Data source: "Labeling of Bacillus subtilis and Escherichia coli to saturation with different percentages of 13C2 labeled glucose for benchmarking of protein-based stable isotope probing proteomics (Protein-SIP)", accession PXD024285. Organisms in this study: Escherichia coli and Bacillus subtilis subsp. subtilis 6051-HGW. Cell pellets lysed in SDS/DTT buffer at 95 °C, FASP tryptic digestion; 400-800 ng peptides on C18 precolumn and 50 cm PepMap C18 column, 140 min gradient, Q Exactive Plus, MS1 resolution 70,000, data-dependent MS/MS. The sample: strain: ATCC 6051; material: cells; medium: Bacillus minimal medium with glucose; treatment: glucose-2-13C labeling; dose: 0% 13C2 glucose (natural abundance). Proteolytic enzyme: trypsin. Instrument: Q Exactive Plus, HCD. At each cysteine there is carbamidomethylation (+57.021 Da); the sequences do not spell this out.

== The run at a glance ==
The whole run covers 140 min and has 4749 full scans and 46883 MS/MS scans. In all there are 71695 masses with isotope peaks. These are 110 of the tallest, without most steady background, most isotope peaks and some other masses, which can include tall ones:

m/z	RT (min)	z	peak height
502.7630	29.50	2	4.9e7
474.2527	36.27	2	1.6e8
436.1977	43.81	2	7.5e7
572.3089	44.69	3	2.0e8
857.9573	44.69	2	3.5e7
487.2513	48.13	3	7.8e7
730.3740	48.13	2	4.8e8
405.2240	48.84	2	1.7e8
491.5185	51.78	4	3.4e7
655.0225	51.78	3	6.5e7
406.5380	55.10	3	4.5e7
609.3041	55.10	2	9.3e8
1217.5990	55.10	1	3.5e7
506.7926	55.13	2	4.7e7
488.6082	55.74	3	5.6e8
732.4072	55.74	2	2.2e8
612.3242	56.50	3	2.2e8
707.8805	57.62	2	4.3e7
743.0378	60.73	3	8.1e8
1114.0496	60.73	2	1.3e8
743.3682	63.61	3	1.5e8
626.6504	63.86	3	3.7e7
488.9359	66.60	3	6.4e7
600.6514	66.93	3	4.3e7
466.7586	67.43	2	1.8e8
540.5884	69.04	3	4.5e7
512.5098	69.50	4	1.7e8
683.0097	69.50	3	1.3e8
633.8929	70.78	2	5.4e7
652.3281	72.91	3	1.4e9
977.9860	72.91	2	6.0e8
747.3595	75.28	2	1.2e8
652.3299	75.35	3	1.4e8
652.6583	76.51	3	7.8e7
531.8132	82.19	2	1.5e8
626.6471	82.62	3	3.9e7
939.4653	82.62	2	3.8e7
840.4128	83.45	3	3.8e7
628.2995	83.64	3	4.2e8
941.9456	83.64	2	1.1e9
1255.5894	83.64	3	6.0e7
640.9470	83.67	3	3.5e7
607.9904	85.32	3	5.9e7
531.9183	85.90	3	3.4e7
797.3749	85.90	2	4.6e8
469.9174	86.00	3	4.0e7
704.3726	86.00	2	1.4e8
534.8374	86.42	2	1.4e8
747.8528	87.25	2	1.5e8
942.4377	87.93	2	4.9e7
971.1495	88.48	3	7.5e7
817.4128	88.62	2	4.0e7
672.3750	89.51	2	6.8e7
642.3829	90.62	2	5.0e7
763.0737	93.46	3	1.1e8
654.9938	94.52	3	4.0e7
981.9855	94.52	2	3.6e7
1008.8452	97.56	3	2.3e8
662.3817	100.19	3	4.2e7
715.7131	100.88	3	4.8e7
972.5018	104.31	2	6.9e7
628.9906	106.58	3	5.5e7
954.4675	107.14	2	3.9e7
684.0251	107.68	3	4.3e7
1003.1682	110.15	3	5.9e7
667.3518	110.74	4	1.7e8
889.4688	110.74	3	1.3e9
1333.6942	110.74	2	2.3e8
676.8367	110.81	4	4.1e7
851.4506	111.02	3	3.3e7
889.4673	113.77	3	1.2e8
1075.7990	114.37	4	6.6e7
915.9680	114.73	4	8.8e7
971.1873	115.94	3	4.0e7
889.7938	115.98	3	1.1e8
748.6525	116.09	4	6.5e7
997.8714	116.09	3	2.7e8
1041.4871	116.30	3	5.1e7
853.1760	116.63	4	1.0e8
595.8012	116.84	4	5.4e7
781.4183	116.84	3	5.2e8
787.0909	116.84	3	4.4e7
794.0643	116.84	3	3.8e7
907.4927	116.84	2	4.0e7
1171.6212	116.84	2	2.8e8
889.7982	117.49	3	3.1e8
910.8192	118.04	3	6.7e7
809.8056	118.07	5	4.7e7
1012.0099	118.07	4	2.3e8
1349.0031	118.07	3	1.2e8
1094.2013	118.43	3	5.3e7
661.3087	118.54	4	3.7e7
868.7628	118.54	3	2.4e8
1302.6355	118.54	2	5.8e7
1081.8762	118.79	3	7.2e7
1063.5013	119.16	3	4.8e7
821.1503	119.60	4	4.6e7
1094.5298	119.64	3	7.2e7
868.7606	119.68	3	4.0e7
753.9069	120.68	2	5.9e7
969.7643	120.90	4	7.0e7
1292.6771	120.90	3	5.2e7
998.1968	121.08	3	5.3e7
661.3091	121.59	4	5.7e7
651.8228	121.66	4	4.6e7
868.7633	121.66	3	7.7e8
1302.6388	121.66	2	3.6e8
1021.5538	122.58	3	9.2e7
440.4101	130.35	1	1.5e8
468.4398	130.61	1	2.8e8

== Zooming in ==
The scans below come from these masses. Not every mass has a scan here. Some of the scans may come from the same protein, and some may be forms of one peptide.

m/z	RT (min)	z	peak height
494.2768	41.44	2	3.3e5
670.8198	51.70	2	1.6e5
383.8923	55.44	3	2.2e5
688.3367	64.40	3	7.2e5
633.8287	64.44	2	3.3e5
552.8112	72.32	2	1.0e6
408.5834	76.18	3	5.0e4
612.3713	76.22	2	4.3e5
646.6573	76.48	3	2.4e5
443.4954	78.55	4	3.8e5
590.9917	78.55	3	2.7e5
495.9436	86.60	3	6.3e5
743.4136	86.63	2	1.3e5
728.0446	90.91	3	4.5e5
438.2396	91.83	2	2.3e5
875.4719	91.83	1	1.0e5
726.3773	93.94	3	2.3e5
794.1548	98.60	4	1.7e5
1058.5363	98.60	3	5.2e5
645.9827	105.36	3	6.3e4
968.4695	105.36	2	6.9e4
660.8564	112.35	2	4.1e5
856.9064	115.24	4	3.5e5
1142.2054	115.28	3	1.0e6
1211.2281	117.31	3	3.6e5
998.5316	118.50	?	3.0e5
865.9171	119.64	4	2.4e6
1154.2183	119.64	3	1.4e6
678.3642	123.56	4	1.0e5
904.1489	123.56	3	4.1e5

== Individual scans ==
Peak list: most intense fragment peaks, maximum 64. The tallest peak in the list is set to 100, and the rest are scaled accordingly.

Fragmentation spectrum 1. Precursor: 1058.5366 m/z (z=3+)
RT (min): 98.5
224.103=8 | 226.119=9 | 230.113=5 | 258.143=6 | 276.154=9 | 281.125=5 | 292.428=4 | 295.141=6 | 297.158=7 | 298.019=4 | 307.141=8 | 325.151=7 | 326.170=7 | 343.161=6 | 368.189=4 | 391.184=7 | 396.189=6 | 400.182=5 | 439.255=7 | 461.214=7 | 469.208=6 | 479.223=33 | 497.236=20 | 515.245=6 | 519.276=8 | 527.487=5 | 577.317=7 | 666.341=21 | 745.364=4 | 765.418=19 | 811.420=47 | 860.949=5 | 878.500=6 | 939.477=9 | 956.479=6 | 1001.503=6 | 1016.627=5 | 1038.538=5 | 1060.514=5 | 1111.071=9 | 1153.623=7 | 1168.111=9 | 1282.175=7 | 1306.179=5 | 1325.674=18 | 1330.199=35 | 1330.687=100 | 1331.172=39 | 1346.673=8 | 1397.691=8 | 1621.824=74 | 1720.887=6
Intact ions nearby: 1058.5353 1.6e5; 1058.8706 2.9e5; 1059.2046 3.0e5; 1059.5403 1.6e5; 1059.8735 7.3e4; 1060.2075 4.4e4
Ion assignments: 276.154: y2; 391.184: y3; 519.276: y4; 666.341: y5; 765.418: y6; 878.500: y7; 1153.623: y9; 577.317: y9^2; 1325.674: y11; 1621.824: y14; 811.420: y14^2; 1720.887: y15; 860.949: y15^2; 1111.071: y20^2; 1330.199: y24^2; 230.113: b3; 515.245: b6; 258.143: y2-H2O; 396.189: b5-H2O; 497.236: b6-H2O; 226.119: internal PQ; 297.158: internal PQA; 326.170: internal PVE; 343.161: internal LND; 400.182: internal GLND; 439.255: internal PVEI
Best hit: TAGPSTPVEITGLNDVPQAGDQFLVFKDEK, 0.90

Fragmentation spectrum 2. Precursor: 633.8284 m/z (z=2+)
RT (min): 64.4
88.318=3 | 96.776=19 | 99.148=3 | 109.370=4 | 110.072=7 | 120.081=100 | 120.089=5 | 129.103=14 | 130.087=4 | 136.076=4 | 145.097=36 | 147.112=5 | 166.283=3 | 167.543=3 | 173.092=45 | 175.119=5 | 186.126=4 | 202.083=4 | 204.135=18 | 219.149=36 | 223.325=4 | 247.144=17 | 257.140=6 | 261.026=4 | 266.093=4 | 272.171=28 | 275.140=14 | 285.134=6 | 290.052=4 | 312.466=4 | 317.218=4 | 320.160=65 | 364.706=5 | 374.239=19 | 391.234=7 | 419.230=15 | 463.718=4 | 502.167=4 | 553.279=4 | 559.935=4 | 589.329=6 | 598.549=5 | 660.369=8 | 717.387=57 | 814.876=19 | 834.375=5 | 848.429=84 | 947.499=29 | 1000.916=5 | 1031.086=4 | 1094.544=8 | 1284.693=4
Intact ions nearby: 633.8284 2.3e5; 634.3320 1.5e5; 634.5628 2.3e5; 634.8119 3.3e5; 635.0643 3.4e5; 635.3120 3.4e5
Ion assignments: 147.112: y1; 204.135: y2; 317.218: y3; 374.239: y4; 589.329: y6; 660.369: y7; 717.387: y8; 848.429: y9; 947.499: y10; 173.092: b2; 320.160: b3; 419.230: b4; 129.103: y1-H2O; 130.087: y1-NH3; 145.097: a2; 391.234: a4; 219.149: internal FV-CO; 247.144: internal FV; 120.081: immonium F
Best hit: TAFVMGASQGIGK, 0.99

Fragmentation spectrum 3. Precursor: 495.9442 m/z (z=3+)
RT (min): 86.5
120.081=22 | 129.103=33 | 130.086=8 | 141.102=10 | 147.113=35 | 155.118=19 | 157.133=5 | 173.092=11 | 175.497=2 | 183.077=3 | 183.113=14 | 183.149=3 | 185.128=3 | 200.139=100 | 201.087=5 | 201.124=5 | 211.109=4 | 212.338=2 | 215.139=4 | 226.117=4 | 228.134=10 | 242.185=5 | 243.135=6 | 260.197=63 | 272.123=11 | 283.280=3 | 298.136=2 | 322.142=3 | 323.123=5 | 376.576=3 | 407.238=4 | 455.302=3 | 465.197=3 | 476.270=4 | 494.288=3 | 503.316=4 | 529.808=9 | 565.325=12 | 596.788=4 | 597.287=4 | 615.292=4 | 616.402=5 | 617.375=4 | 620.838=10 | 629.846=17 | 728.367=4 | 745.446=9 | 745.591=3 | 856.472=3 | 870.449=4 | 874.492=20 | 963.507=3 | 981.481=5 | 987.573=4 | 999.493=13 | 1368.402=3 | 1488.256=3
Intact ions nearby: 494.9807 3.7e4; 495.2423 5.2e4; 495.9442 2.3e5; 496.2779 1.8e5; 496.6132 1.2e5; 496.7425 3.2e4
Ion assignments: 147.113: y1; 260.197: y2; 503.316: y4; 616.402: y5; 745.446: y6; 874.492: y7; 987.573: y8; 494.288: y8^2; 529.808: y9^2; 565.325: y10^2; 629.846: y11^2; 228.134: b2; 129.103: y1-H2O; 130.086: y1-NH3; 242.185: y2-H2O; 856.472: y7-H2O; 620.838: y11-H2O^2; 211.109: b2-NH3; 200.139: a2; 157.133: internal AL-CO; 173.092: internal EA-CO; 183.077: internal EA-H2O; 185.128: internal AL; 201.087: internal EA; 215.139: internal IE-CO; 243.135: internal IE; 272.123: internal EAA
Best hit: NIEAALEELKDIK, 0.99

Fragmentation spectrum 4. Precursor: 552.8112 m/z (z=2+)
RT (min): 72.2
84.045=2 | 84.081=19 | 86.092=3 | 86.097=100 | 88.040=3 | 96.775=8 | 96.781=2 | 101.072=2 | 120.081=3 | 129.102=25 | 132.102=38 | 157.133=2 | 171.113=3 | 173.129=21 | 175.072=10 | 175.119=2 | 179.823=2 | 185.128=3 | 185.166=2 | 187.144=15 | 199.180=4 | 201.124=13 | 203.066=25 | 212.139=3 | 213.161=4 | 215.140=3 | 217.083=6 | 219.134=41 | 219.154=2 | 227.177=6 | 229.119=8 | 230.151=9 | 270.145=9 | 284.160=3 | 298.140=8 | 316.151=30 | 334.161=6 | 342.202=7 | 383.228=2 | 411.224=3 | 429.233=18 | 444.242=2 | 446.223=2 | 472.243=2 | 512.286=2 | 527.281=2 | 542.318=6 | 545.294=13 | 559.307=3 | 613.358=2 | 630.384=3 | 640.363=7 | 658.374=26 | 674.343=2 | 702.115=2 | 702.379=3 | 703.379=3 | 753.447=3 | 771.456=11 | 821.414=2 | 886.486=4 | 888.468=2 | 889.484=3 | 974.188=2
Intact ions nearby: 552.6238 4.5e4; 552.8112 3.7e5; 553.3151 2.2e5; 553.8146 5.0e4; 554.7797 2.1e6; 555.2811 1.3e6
Ion assignments: 132.102: y1; 219.134: y2; 334.161: y3; 230.151: b2; 446.223: b4; 545.294: b5; 658.374: b6; 771.456: b7; 886.486: b8; 201.124: y2-H2O; 316.151: y3-H2O; 429.233: y4-H2O; 542.318: y5-H2O; 212.139: b2-H2O; 527.281: b5-H2O; 640.363: b6-H2O; 753.447: b7-H2O; 630.384: a6; 175.072: internal DS-CO; 185.166: internal VL-CO; 199.180: internal LI-CO; 203.066: internal DS; 213.161: internal VL; 217.083: internal SE; 227.177: internal LI; 229.119: internal EV; 342.202: internal EVL; 444.242: internal KSEV; 84.045: immonium E-H2O; 84.081: immonium K-NH3; 86.097: immonium L/I; 88.040: immonium D
Best hit: TKSEVLIDSI, 0.99

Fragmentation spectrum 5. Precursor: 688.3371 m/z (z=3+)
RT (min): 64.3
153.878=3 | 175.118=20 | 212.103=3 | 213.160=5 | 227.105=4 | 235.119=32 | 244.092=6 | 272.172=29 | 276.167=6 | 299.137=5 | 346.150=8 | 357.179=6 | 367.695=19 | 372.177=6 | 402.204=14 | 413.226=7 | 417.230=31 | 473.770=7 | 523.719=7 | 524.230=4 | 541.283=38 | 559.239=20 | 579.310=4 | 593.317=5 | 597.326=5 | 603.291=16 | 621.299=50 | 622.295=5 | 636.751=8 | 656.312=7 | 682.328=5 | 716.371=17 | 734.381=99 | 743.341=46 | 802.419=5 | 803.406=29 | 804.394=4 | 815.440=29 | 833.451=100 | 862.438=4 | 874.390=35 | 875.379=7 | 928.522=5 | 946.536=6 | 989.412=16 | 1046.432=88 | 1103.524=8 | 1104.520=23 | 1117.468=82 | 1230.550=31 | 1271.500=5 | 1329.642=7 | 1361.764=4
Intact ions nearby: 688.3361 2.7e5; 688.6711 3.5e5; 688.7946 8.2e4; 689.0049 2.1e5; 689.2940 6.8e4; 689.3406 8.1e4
Ion assignments: 175.118: y1; 276.167: y2; 413.226: y3; 541.283: y4; 656.312: y5; 743.341: y6; 372.177: y6^2; 874.390: y7; 989.412: y8; 1046.432: y9; 523.719: y9^2; 1117.468: y10; 559.239: y10^2; 1230.550: y11; 235.119: b2; 621.299: b6; 734.381: b7; 367.695: b7^2; 833.451: b8; 417.230: b8^2; 946.536: b9; 473.770: b9^2; 346.150: b3-H2O; 603.291: b6-H2O; 716.371: b7-H2O; 815.440: b8-H2O; 928.522: b9-H2O; 682.328: p-H2O^3; 213.160: internal VI; 227.105: internal PE; 244.092: internal DQ; 357.179: internal LAGD; 597.326: internal PEASVI
Best hit: HPEASVIVLAGDMSDQHTR, 0.99

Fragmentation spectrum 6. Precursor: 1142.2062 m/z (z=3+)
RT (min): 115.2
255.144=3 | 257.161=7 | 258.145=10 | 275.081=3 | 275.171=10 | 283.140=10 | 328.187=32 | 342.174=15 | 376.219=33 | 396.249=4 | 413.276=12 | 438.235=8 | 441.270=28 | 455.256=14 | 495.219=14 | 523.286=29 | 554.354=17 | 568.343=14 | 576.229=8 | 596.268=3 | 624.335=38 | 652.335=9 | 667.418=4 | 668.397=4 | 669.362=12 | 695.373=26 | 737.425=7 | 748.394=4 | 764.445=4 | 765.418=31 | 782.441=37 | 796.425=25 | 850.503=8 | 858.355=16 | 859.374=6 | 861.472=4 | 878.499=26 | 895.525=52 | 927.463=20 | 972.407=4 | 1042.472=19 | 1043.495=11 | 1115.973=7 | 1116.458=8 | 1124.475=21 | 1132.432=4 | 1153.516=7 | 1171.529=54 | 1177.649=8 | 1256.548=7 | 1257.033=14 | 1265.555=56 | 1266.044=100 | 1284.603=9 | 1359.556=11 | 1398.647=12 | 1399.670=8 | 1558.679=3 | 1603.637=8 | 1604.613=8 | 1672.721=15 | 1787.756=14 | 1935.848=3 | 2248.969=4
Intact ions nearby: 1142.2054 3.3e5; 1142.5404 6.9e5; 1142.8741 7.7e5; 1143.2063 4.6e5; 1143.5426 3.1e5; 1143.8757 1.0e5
Ion assignments: 275.171: y2; 376.219: y3; 523.286: y4; 624.335: y5; 695.373: y6; 796.425: y7; 927.463: y8; 1042.472: y9; 1171.529: y10; 1284.603: y11; 1398.647: y12; 1558.679: y13; 1672.721: y14; 1787.756: y15; 1124.475: y19^2; 1265.555: y23^2; 328.187: b3; 441.270: b4; 554.354: b5; 668.397: b6; 782.441: b7; 895.525: b8; 1177.649: b12; 257.161: y2-H2O; 258.145: y2-NH3; 1153.516: y10-H2O; 1115.973: y19-NH3^2; 1256.548: y23-H2O^2; 1257.033: y23-NH3^2; 765.418: b7-NH3; 878.499: b8-NH3; 413.276: a4; 275.081: internal NC; 283.140: internal PGGA; 342.174: internal INN; 495.219: internal PGGAPD; 576.229: internal PDTFD
Best hit: LDVLINNIPGGAPDTFDNCNIEDMTATFTQK, 0.99

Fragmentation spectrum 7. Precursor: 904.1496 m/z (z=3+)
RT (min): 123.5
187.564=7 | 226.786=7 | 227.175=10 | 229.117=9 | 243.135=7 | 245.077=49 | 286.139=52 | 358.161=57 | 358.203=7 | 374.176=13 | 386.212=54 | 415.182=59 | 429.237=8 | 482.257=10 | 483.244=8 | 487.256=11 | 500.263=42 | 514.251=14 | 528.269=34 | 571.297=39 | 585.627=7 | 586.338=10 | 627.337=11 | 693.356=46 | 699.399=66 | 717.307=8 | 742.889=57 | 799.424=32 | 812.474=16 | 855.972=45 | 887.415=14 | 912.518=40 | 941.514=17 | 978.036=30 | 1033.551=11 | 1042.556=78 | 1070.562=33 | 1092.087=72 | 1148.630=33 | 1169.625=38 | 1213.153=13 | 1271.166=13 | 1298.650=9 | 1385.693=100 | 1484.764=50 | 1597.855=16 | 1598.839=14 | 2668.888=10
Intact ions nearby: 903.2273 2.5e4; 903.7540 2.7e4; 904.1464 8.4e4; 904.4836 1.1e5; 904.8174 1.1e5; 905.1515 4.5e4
Ion assignments: 386.212: y3; 500.263: y4; 571.297: y5; 699.399: y6; 812.474: y7; 941.514: y8; 1070.562: y9; 1169.625: y10; 1298.650: y11; 1385.693: y12; 693.356: y12^2; 1484.764: y13; 742.889: y13^2; 1597.855: y14; 799.424: y14^2; 855.972: y15^2; 912.518: y16^2; 978.036: y17^2; 1042.556: y18^2; 1092.087: y19^2; 1148.630: y20^2; 1213.153: y21^2; 286.139: b3; 415.182: b4; 528.269: b5; 627.337: b6; 887.415: b8; 1033.551: y18-H2O^2; 227.175: internal IL; 229.117: internal ID; 243.135: internal EL; 245.077: internal DE; 358.161: internal IDE; 374.176: internal EMI; 429.237: internal LVSE; 487.256: internal EMIL
Best hit: GIDELVEMILLVSEVEELKANPNR, 0.99

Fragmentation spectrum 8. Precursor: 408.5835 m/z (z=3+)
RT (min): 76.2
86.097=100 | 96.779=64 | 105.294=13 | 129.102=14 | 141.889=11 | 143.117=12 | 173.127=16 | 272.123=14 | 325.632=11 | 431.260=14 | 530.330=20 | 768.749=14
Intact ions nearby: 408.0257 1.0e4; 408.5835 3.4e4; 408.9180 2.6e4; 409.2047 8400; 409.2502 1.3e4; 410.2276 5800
Ion assignments: 431.260: y4; 530.330: y5; 272.123: b3; 129.102: y1-H2O; 86.097: immonium L/I
Best hit: AAEVPIIVAVNK, 0.90

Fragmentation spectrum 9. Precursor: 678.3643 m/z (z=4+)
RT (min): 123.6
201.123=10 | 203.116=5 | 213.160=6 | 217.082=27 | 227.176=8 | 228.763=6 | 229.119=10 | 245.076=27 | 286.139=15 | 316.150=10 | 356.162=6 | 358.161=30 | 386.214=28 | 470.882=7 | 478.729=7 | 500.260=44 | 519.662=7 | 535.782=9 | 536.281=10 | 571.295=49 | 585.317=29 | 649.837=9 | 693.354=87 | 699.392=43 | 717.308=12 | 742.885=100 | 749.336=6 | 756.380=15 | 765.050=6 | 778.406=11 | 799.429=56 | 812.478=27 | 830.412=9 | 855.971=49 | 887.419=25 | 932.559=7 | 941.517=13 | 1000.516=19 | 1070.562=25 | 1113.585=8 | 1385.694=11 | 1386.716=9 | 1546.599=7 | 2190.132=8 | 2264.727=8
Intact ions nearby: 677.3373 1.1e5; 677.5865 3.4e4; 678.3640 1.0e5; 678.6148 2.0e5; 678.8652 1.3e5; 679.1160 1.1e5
Same neutral mass as scan 7, in a different charge state and at about the same time. The peaks in common include scan 7's y7, y8, y9, y12, y12^2, y13^2, y14^2 and y15^2.
Ion assignments: 386.214: y3; 500.260: y4; 571.295: y5; 699.392: y6; 812.478: y7; 941.517: y8; 1070.562: y9; 535.782: y9^2; 585.317: y10^2; 649.837: y11^2; 1385.694: y12; 693.354: y12^2; 742.885: y13^2; 799.429: y14^2; 855.971: y15^2; 286.139: b3; 756.380: b7; 887.419: b8; 1113.585: b10; 201.123: internal ID-CO; 213.160: internal LV; 217.082: internal SE; 227.176: internal IL; 229.119: internal ID; 245.076: internal DE; 316.150: internal VSE; 358.161: internal IDE; 536.281: y9^2 M+1
Best hit: GIDELVEMILLVSEVEELKANPNR, 0.99

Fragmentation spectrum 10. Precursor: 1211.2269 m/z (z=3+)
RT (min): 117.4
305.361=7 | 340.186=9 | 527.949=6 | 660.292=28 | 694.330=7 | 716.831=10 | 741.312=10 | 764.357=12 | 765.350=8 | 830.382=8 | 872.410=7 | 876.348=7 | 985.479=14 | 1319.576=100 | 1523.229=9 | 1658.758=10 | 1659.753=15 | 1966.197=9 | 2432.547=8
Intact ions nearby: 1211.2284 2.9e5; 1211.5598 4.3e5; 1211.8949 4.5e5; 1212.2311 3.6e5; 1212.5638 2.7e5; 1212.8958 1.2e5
Ion assignments: no ion series assigned
Best hit: unassigned

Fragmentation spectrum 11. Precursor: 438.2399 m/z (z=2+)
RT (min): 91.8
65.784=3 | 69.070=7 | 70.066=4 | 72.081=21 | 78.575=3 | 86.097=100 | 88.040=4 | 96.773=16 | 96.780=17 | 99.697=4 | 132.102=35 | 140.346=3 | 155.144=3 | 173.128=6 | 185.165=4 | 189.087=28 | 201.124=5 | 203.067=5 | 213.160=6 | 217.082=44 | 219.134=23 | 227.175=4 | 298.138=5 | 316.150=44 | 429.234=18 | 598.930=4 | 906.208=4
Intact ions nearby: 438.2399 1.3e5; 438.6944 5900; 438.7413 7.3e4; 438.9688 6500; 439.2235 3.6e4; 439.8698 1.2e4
Relative to scan 4, this peptide measures about 229.14 Da lighter. The peaks in common include scan 4's y1 and y2. Shifted by that mass: scan 4's b4 to 217.082 (b2 here), b5 to 316.150 (b3 here), b6 to 429.234 (b4 here).
Ion assignments: 132.102: y1; 219.134: y2; 217.082: b2; 316.150: b3; 429.234: b4; 201.124: y2-H2O; 298.138: b3-H2O; 189.087: a2; 185.165: internal VL-CO; 203.067: internal DS; 213.160: internal VL; 227.175: internal LI; 72.081: immonium V; 86.097: immonium L/I; 88.040: immonium D
Best hit: SEVLIDSI, 0.98

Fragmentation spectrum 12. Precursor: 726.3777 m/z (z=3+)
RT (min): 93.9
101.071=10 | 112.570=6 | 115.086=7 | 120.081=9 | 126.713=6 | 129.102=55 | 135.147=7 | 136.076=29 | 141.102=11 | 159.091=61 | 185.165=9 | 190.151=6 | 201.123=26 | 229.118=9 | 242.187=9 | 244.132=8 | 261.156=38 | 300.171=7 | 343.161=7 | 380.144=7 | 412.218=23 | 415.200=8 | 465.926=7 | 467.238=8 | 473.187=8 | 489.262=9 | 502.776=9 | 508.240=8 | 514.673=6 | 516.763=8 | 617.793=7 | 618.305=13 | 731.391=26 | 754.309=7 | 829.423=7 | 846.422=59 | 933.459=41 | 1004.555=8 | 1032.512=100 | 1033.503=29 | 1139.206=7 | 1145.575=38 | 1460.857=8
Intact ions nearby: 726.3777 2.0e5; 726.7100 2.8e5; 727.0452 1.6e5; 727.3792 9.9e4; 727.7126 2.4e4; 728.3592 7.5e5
Ion assignments: 261.156: y2; 489.262: y4; 618.305: y5; 731.391: y6; 846.422: y7; 1032.512: y8; 1145.575: y9; 242.187: b2; 933.459: b8; 467.238: b8^2; 516.763: b9^2; 129.102: y1-H2O; 244.132: y2-NH3; 415.200: y7-NH3^2; 508.240: y8-NH3^2; 201.123: internal DI-CO; 229.118: internal DI; 300.171: internal IW; 343.161: internal DIN; 380.144: internal EYS; 412.218: internal PSQV; 473.187: internal DIED; 101.071: immonium Q; 136.076: immonium Y; 159.091: immonium W
Best hit: LKEYSPSQVIWDIEDINK, 0.99

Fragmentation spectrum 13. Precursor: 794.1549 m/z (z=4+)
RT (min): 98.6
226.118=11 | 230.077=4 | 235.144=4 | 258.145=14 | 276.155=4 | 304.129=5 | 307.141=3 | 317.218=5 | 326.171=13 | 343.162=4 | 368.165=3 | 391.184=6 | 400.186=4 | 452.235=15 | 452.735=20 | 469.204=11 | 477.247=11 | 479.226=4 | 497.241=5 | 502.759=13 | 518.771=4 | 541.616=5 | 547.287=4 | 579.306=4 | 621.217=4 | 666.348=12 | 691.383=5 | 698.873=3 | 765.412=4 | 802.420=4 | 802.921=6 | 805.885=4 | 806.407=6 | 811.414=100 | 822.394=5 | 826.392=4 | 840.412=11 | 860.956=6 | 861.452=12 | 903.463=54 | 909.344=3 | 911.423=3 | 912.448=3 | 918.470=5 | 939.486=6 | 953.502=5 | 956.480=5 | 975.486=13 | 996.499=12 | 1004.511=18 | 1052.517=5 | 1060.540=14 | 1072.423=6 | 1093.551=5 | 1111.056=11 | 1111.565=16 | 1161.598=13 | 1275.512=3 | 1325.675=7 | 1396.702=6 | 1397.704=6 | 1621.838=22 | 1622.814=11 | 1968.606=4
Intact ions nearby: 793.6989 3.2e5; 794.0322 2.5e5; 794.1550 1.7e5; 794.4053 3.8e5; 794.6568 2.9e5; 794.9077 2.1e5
Same neutral mass as scan 1, in a different charge state and at about the same time. Shared peaks include that scan's y3, y5, y6, y11, y14, y14^2, y15^2 and y20^2.
Ion assignments: 276.155: y2; 391.184: y3; 666.348: y5; 765.412: y6; 1325.675: y11; 1396.702: y12; 1621.838: y14; 811.414: y14^2; 860.956: y15^2; 918.470: y16^2; 975.486: y17^2; 1060.540: y19^2; 1111.056: y20^2; 840.412: b9; 953.502: b10; 1111.565: b12; 258.145: y2-H2O; 802.420: y14-H2O^2; 497.241: b6-H2O; 822.394: b9-H2O; 1093.551: b12-H2O; 226.118: internal PQ; 230.077: internal ND; 326.171: internal PVE; 343.162: internal LND; 400.186: internal GLND; 469.204: internal PQAGD; 802.921: y14-H2O^2 M+1; 861.452: y15^2 M+1; 1397.704: y12 M+1
Best hit: TAGPSTPVEITGLNDVPQAGDQFLVFKDEK, 0.90
Probable co-eluting peptide: VDYNCAQGYFGVTPDLTCLGK (3+, m/z 793.36): 317.218: y3; 477.247: y4; 691.383: y6; 806.407: y7; 903.463: y8; 1004.511: y9; 1275.512: b11

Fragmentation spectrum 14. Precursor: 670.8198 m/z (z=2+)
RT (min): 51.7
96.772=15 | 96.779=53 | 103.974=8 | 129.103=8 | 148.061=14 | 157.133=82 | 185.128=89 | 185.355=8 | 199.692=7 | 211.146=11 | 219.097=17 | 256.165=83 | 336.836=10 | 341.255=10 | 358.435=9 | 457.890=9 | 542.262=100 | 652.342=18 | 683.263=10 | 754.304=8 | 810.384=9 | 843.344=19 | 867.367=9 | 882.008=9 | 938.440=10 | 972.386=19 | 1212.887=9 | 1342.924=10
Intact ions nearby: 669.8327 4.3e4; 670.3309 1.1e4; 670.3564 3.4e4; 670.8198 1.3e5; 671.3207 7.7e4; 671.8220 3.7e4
Ion assignments: 148.061: y1; 219.097: y2; 843.344: y8; 972.386: y9; 185.128: b2; 256.165: b3; 157.133: a2
Best hit: LAAIETEDHAAAE, 0.99

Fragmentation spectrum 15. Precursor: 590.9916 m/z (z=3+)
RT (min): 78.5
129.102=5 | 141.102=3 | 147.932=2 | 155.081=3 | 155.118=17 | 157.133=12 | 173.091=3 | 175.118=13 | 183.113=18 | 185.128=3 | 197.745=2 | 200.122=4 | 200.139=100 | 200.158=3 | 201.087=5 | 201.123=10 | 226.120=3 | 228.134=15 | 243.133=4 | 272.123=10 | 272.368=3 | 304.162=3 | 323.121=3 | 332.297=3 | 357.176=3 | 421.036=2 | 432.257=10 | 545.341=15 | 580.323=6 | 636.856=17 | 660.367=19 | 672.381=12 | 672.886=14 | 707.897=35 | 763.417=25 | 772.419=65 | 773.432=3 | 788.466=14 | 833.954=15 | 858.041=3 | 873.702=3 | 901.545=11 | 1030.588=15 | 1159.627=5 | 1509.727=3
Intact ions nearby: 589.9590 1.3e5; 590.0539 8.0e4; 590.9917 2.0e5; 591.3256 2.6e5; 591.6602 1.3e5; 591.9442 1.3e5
Relative to scan 3, this peptide measures about 285.14 Da heavier. The peaks in common include scan 3's b2. Shifted by that mass: that scan's y1 to 432.257 (y3 here), y2 to 545.341 (y4 here), y4 to 788.466 (y6 here), y5 to 901.545 (y7 here), y6 to 1030.588 (y8 here).
Ion assignments: 175.118: y1; 304.162: y2; 432.257: y3; 545.341: y4; 660.367: y5; 788.466: y6; 901.545: y7; 1030.588: y8; 1159.627: y9; 580.323: y9^2; 636.856: y10^2; 672.381: y11^2; 707.897: y12^2; 772.419: y13^2; 228.134: b2; 357.176: b3; 763.417: y13-H2O^2; 200.139: a2; 157.133: internal AL-CO; 173.091: internal EA-CO; 185.128: internal AL; 201.087: internal EA; 243.133: internal IE; 272.123: internal EAA; 672.886: y11^2 M+1
Best hit: NIEAALEELKDIKER, 0.99

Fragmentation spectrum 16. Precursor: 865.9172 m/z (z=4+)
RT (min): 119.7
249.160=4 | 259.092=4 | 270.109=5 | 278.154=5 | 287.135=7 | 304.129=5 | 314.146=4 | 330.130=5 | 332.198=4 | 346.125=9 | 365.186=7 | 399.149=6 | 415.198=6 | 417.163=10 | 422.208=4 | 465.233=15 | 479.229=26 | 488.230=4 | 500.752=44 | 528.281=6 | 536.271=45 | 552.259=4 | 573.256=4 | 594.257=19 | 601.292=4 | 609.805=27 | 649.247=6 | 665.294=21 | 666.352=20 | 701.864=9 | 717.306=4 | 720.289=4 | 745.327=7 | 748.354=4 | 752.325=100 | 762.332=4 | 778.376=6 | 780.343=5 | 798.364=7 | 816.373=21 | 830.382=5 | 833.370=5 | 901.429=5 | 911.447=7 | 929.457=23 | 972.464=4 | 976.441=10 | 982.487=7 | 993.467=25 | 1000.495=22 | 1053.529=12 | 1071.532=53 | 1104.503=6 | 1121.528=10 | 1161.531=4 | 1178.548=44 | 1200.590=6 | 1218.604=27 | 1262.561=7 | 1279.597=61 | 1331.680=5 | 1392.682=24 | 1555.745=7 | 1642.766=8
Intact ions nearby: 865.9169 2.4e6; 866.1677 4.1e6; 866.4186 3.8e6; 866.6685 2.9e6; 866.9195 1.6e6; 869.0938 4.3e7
Ion assignments: 278.154: y2; 365.186: y3; 422.208: y4; 479.229: y5; 594.257: y6; 665.294: y7; 752.325: y8; 993.467: y10; 1121.528: y11; 1178.548: y12; 1279.597: y13; 1392.682: y14; 1555.745: y15; 778.376: y15^2; 1642.766: y16; 573.256: b6; 816.373: b9; 929.457: b10; 1000.495: b11; 1071.532: b12; 1218.604: b13; 1331.680: b14; 976.441: y10-NH3; 488.230: y10-H2O^2; 1104.503: y11-NH3; 552.259: y11-H2O^2; 1161.531: y12-NH3; 1262.561: y13-NH3; 798.364: b9-H2O; 911.447: b10-H2O; 982.487: b11-H2O; 1053.529: b12-H2O; 1200.590: b13-H2O; 259.092: internal EE; 287.135: internal TGQ; 314.146: internal GQQ; 330.130: internal AEE; 332.198: internal AFL; 346.125: internal SEE; 417.163: internal SAEE; 465.233: internal SYIT
Best hit: VGSAEETAALAAFLASEEASYITGQQISADGGSMK, 0.99

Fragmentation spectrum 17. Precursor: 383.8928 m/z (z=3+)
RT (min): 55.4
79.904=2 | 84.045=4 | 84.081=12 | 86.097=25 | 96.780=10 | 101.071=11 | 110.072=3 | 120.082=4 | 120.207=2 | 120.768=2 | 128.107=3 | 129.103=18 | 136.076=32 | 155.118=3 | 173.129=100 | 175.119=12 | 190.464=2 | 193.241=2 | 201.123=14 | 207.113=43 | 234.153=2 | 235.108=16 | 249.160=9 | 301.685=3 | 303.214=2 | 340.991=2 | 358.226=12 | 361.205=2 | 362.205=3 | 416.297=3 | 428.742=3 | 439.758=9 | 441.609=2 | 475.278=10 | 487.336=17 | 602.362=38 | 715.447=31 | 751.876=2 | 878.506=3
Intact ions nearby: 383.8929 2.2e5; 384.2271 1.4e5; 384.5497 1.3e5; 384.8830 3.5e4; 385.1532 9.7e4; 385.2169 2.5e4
Ion assignments: 175.119: y1; 303.214: y2; 416.297: y3; 487.336: y4; 602.362: y5; 301.685: y5^2; 715.447: y6; 358.226: y6^2; 878.506: y7; 439.758: y7^2; 475.278: y8^2; 201.123: b2; 173.129: a2; 207.113: internal AY-CO; 235.108: internal AY; 84.081: immonium K-NH3; 86.097: immonium L/I; 136.076: immonium Y
Best hit: TVAYIDAIKR, 0.99

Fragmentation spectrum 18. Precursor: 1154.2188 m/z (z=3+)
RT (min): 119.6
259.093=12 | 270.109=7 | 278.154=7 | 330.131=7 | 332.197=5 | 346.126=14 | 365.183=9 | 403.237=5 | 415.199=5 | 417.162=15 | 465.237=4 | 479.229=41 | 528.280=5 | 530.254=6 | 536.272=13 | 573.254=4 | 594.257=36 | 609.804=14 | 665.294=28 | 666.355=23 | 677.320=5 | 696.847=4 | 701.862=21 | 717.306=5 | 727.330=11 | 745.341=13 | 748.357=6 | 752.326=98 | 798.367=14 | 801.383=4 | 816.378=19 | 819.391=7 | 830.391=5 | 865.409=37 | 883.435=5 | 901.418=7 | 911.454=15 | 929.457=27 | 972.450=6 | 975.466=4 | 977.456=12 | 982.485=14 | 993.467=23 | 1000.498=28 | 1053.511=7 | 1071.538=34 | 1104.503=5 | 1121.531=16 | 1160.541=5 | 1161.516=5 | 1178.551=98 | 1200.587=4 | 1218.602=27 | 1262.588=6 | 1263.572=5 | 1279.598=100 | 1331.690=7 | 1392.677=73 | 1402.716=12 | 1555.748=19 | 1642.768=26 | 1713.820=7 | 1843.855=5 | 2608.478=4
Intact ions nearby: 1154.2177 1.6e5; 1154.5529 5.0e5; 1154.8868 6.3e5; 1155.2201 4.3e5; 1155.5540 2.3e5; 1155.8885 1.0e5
The same neutral mass as scan 16, in a different charge state and at about the same time. Shared peaks include scan 16's y8, y10, y11, y12, y13, y14, y15 and y16.
Ion assignments: 278.154: y2; 365.183: y3; 479.229: y5; 594.257: y6; 665.294: y7; 752.326: y8; 865.409: y9; 993.467: y10; 1121.531: y11; 1178.551: y12; 1279.598: y13; 1392.677: y14; 696.847: y14^2; 1555.748: y15; 1642.768: y16; 1713.820: y17; 573.254: b6; 745.341: b8; 816.378: b9; 929.457: b10; 1000.498: b11; 1071.538: b12; 1218.602: b13; 1331.690: b14; 1402.716: b15; 975.466: y10-H2O; 1104.503: y11-NH3; 1160.541: y12-H2O; 1161.516: y12-NH3; 1262.588: y13-NH3; 977.456: y19-H2O^2; 727.330: b8-H2O; 798.367: b9-H2O; 911.454: b10-H2O; 982.485: b11-H2O; 1053.511: b12-H2O; 1200.587: b13-H2O; 259.093: internal EE; 330.131: internal AEE; 332.197: internal AFL; 346.126: internal SEE; 403.237: internal LAAF; 417.162: internal SAEE; 465.237: internal SYIT
Best hit: VGSAEETAALAAFLASEEASYITGQQISADGGSMK, 0.99

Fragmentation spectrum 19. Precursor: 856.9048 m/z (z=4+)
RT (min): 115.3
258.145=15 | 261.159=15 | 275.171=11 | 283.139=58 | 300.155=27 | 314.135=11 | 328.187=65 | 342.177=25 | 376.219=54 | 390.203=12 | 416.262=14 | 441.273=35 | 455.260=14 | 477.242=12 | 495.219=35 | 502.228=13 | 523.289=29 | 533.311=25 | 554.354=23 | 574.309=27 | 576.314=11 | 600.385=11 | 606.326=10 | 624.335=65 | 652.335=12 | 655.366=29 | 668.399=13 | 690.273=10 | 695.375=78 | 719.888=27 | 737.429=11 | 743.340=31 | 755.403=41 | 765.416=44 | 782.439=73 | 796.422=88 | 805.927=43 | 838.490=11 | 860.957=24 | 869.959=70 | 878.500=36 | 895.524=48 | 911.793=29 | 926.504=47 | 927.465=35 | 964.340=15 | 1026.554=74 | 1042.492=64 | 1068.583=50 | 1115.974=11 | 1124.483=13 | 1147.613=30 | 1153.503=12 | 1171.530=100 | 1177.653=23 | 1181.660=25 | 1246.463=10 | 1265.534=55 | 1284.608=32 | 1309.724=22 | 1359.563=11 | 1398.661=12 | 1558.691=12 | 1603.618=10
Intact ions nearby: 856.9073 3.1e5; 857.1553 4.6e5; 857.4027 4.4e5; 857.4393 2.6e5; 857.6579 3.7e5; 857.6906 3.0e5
The same neutral mass as scan 6, at another charge and at about the same time. The peaks in common include that scan's y8, y9, y10, y11, y12, y13, y19^2 and y23^2.
Ion assignments: 275.171: y2; 376.219: y3; 523.289: y4; 624.335: y5; 695.375: y6; 796.422: y7; 927.465: y8; 1042.492: y9; 1171.530: y10; 1284.608: y11; 1398.661: y12; 1558.691: y13; 1124.483: y19^2; 1265.534: y23^2; 328.187: b3; 441.273: b4; 554.354: b5; 668.399: b6; 782.439: b7; 895.524: b8; 1177.653: b12; 258.145: y2-NH3; 606.326: y5-H2O; 390.203: y7-NH3^2; 1115.974: y19-NH3^2; 765.416: b7-NH3; 878.500: b8-NH3; 283.139: internal PGGA; 314.135: internal PDT; 342.177: internal INN; 455.260: internal LINN; 495.219: internal PGGAPD; 690.273: internal PDTFDN
Best hit: LDVLINNIPGGAPDTFDNCNIEDMTATFTQK, 0.99

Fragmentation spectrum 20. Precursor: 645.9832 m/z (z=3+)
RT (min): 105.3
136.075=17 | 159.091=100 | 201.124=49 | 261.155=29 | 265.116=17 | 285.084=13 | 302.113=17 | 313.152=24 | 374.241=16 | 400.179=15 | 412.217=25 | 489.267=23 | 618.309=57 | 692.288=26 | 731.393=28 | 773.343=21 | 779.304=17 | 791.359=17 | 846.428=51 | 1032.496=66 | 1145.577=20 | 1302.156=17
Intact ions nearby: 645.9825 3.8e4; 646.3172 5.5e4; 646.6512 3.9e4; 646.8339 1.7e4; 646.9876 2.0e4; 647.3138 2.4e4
Against scan 12, the neutral mass is about 241.18 Da lighter. Recurring here: scan 12's y2, y4, y5, y6, y7, y8 and y9. Shifted by that mass: that scan's b8 to 692.288 (b6 here).
Ion assignments: 261.155: y2; 374.241: y3; 489.267: y4; 618.309: y5; 731.393: y6; 846.428: y7; 1032.496: y8; 1145.577: y9; 692.288: b6; 791.359: b7; 773.343: b7-H2O; 265.116: a2; 302.113: internal WD; 313.152: internal PSQ; 412.217: internal PSQV; 136.075: immonium Y; 159.091: immonium W
Best hit: EYSPSQVIWDIEDINK, 0.99

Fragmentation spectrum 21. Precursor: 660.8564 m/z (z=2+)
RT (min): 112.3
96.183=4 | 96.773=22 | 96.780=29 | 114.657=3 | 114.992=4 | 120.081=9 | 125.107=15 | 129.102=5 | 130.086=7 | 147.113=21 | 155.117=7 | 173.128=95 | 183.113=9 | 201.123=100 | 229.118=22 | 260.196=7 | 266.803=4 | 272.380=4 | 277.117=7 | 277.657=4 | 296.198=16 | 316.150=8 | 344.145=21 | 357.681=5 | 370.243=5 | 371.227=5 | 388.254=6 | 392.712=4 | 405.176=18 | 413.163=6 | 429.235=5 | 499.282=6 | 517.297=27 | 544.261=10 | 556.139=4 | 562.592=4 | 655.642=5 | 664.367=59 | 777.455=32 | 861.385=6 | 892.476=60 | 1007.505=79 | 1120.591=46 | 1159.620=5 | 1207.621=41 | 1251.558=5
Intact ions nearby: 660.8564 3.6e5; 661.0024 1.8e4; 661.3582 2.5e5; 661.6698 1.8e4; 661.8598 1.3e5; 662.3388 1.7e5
Ion assignments: 147.113: y1; 260.196: y2; 388.254: y3; 517.297: y4; 664.367: y5; 777.455: y6; 892.476: y7; 1007.505: y8; 1120.591: y9; 1207.621: y10; 201.123: b2; 429.235: b4; 544.261: b5; 129.102: y1-H2O; 130.086: y1-NH3; 370.243: y3-H2O; 371.227: y3-NH3; 499.282: y4-H2O; 183.113: b2-H2O; 296.198: b3-H2O; 173.128: a2; 229.118: internal LD; 277.117: internal FE; 316.150: internal SLD; 344.145: internal LDD; 405.176: internal FEQ; 120.081: immonium F
Best hit: LSLDDLFEQIK, 0.99

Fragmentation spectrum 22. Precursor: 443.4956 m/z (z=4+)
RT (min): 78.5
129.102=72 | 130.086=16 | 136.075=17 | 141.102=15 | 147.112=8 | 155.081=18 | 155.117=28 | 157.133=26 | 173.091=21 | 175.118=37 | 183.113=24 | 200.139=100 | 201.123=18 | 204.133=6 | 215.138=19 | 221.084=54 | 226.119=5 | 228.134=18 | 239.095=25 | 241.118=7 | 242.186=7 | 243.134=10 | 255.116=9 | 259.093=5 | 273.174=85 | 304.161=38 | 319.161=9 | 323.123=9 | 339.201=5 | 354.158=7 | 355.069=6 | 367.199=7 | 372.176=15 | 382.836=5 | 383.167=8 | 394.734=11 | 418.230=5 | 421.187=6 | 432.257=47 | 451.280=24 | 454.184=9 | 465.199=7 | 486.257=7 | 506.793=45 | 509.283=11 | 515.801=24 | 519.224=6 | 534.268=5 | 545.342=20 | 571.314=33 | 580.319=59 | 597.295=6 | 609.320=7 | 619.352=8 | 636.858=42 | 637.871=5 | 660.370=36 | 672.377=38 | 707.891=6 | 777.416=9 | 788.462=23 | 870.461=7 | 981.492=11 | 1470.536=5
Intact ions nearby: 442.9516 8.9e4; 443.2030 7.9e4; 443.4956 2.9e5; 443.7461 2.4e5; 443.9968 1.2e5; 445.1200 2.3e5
Same neutral mass as scan 15, in a different charge state and at about the same time. Recurring here: that scan's y3, y4, y5, y6, y9^2, y10^2, y11^2 and y12^2.
Ion assignments: 175.118: y1; 304.161: y2; 432.257: y3; 545.342: y4; 273.174: y4^2; 660.370: y5; 788.462: y6; 394.734: y6^2; 451.280: y7^2; 515.801: y8^2; 580.319: y9^2; 636.858: y10^2; 672.377: y11^2; 707.891: y12^2; 228.134: b2; 506.793: y8-H2O^2; 571.314: y9-H2O^2; 200.139: a2; 215.138: internal IE-CO; 242.186: internal LK; 243.134: internal IE; 259.093: internal EE; 372.176: internal LEE; 486.257: internal ELKD
Best hit: NIEAALEELKDIKER, 0.99

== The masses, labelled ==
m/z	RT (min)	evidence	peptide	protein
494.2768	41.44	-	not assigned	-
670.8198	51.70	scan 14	LAAIETEDHAAAE	trhO
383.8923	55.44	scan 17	TVAYIDAIKR	bacG
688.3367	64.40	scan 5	HPEASVIVLAGDMSDQHTR	bacG
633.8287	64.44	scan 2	TAFVMGASQGIGK	bacG
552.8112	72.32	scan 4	TKSEVLIDSI	Immunity 70 family protein (A0A0D1J0W7)
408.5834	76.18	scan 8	AAEVPIIVAVNK	infB
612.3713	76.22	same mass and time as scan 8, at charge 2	AAEVPIIVAVNK	infB
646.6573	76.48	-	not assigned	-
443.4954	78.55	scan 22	NIEAALEELKDIKER	Immunity 70 family protein (A0A0D1J0W7)
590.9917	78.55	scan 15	NIEAALEELKDIKER	Immunity 70 family protein (A0A0D1J0W7)
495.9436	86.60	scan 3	NIEAALEELKDIK	Immunity 70 family protein (A0A0D1J0W7)
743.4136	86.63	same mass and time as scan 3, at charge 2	NIEAALEELKDIK	Immunity 70 family protein (A0A0D1J0W7)
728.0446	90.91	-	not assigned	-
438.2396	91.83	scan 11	SEVLIDSI	Immunity 70 family protein (A0A0D1J0W7)
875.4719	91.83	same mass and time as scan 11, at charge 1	SEVLIDSI	Immunity 70 family protein (A0A0D1J0W7)
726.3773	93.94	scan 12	LKEYSPSQVIWDIEDINK	Immunity 70 family protein (A0A0D1J0W7)
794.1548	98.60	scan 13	TAGPSTPVEITGLNDVPQAGDQFLVFKDEK	infB
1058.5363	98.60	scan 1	TAGPSTPVEITGLNDVPQAGDQFLVFKDEK	infB
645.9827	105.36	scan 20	EYSPSQVIWDIEDINK	Immunity 70 family protein (A0A0D1J0W7)
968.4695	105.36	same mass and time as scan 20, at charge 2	EYSPSQVIWDIEDINK	Immunity 70 family protein (A0A0D1J0W7)
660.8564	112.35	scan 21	LSLDDLFEQIK	infB
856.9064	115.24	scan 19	LDVLINNIPGGAPDTFDNCNIEDMTATFTQK	bacG
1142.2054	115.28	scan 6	LDVLINNIPGGAPDTFDNCNIEDMTATFTQK	bacG
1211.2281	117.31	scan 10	not assigned	-
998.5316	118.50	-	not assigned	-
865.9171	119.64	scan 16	VGSAEETAALAAFLASEEASYITGQQISADGGSMK	bacG
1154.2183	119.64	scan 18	VGSAEETAALAAFLASEEASYITGQQISADGGSMK	bacG
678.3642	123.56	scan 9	GIDELVEMILLVSEVEELKANPNR	infB
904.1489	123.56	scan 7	GIDELVEMILLVSEVEELKANPNR	infB

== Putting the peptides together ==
- Scans 1, 7, 8, 9, 13 and 21: 4 peptides of Translation initiation factor IF-2 (infB, P17889). These scans cover residues 316-327, 368-391, 447-476 and 500-510 of its 716 residues.
- Scans 2, 5, 6, 16, 17, 18 and 19: 5 peptides of NADPH-dependent reductase BacG (bacG, P39644). These scans cover residues 5-17, 51-69, 83-123 and 223-257 of its 259 residues.
- Scans 3, 4, 11, 12, 15, 20 and 22: 6 peptides of Immunity 70 family protein (P5633_05905, A0A0D1J0W7). These scans cover residues 56-88 and 129-138 of its 138 residues.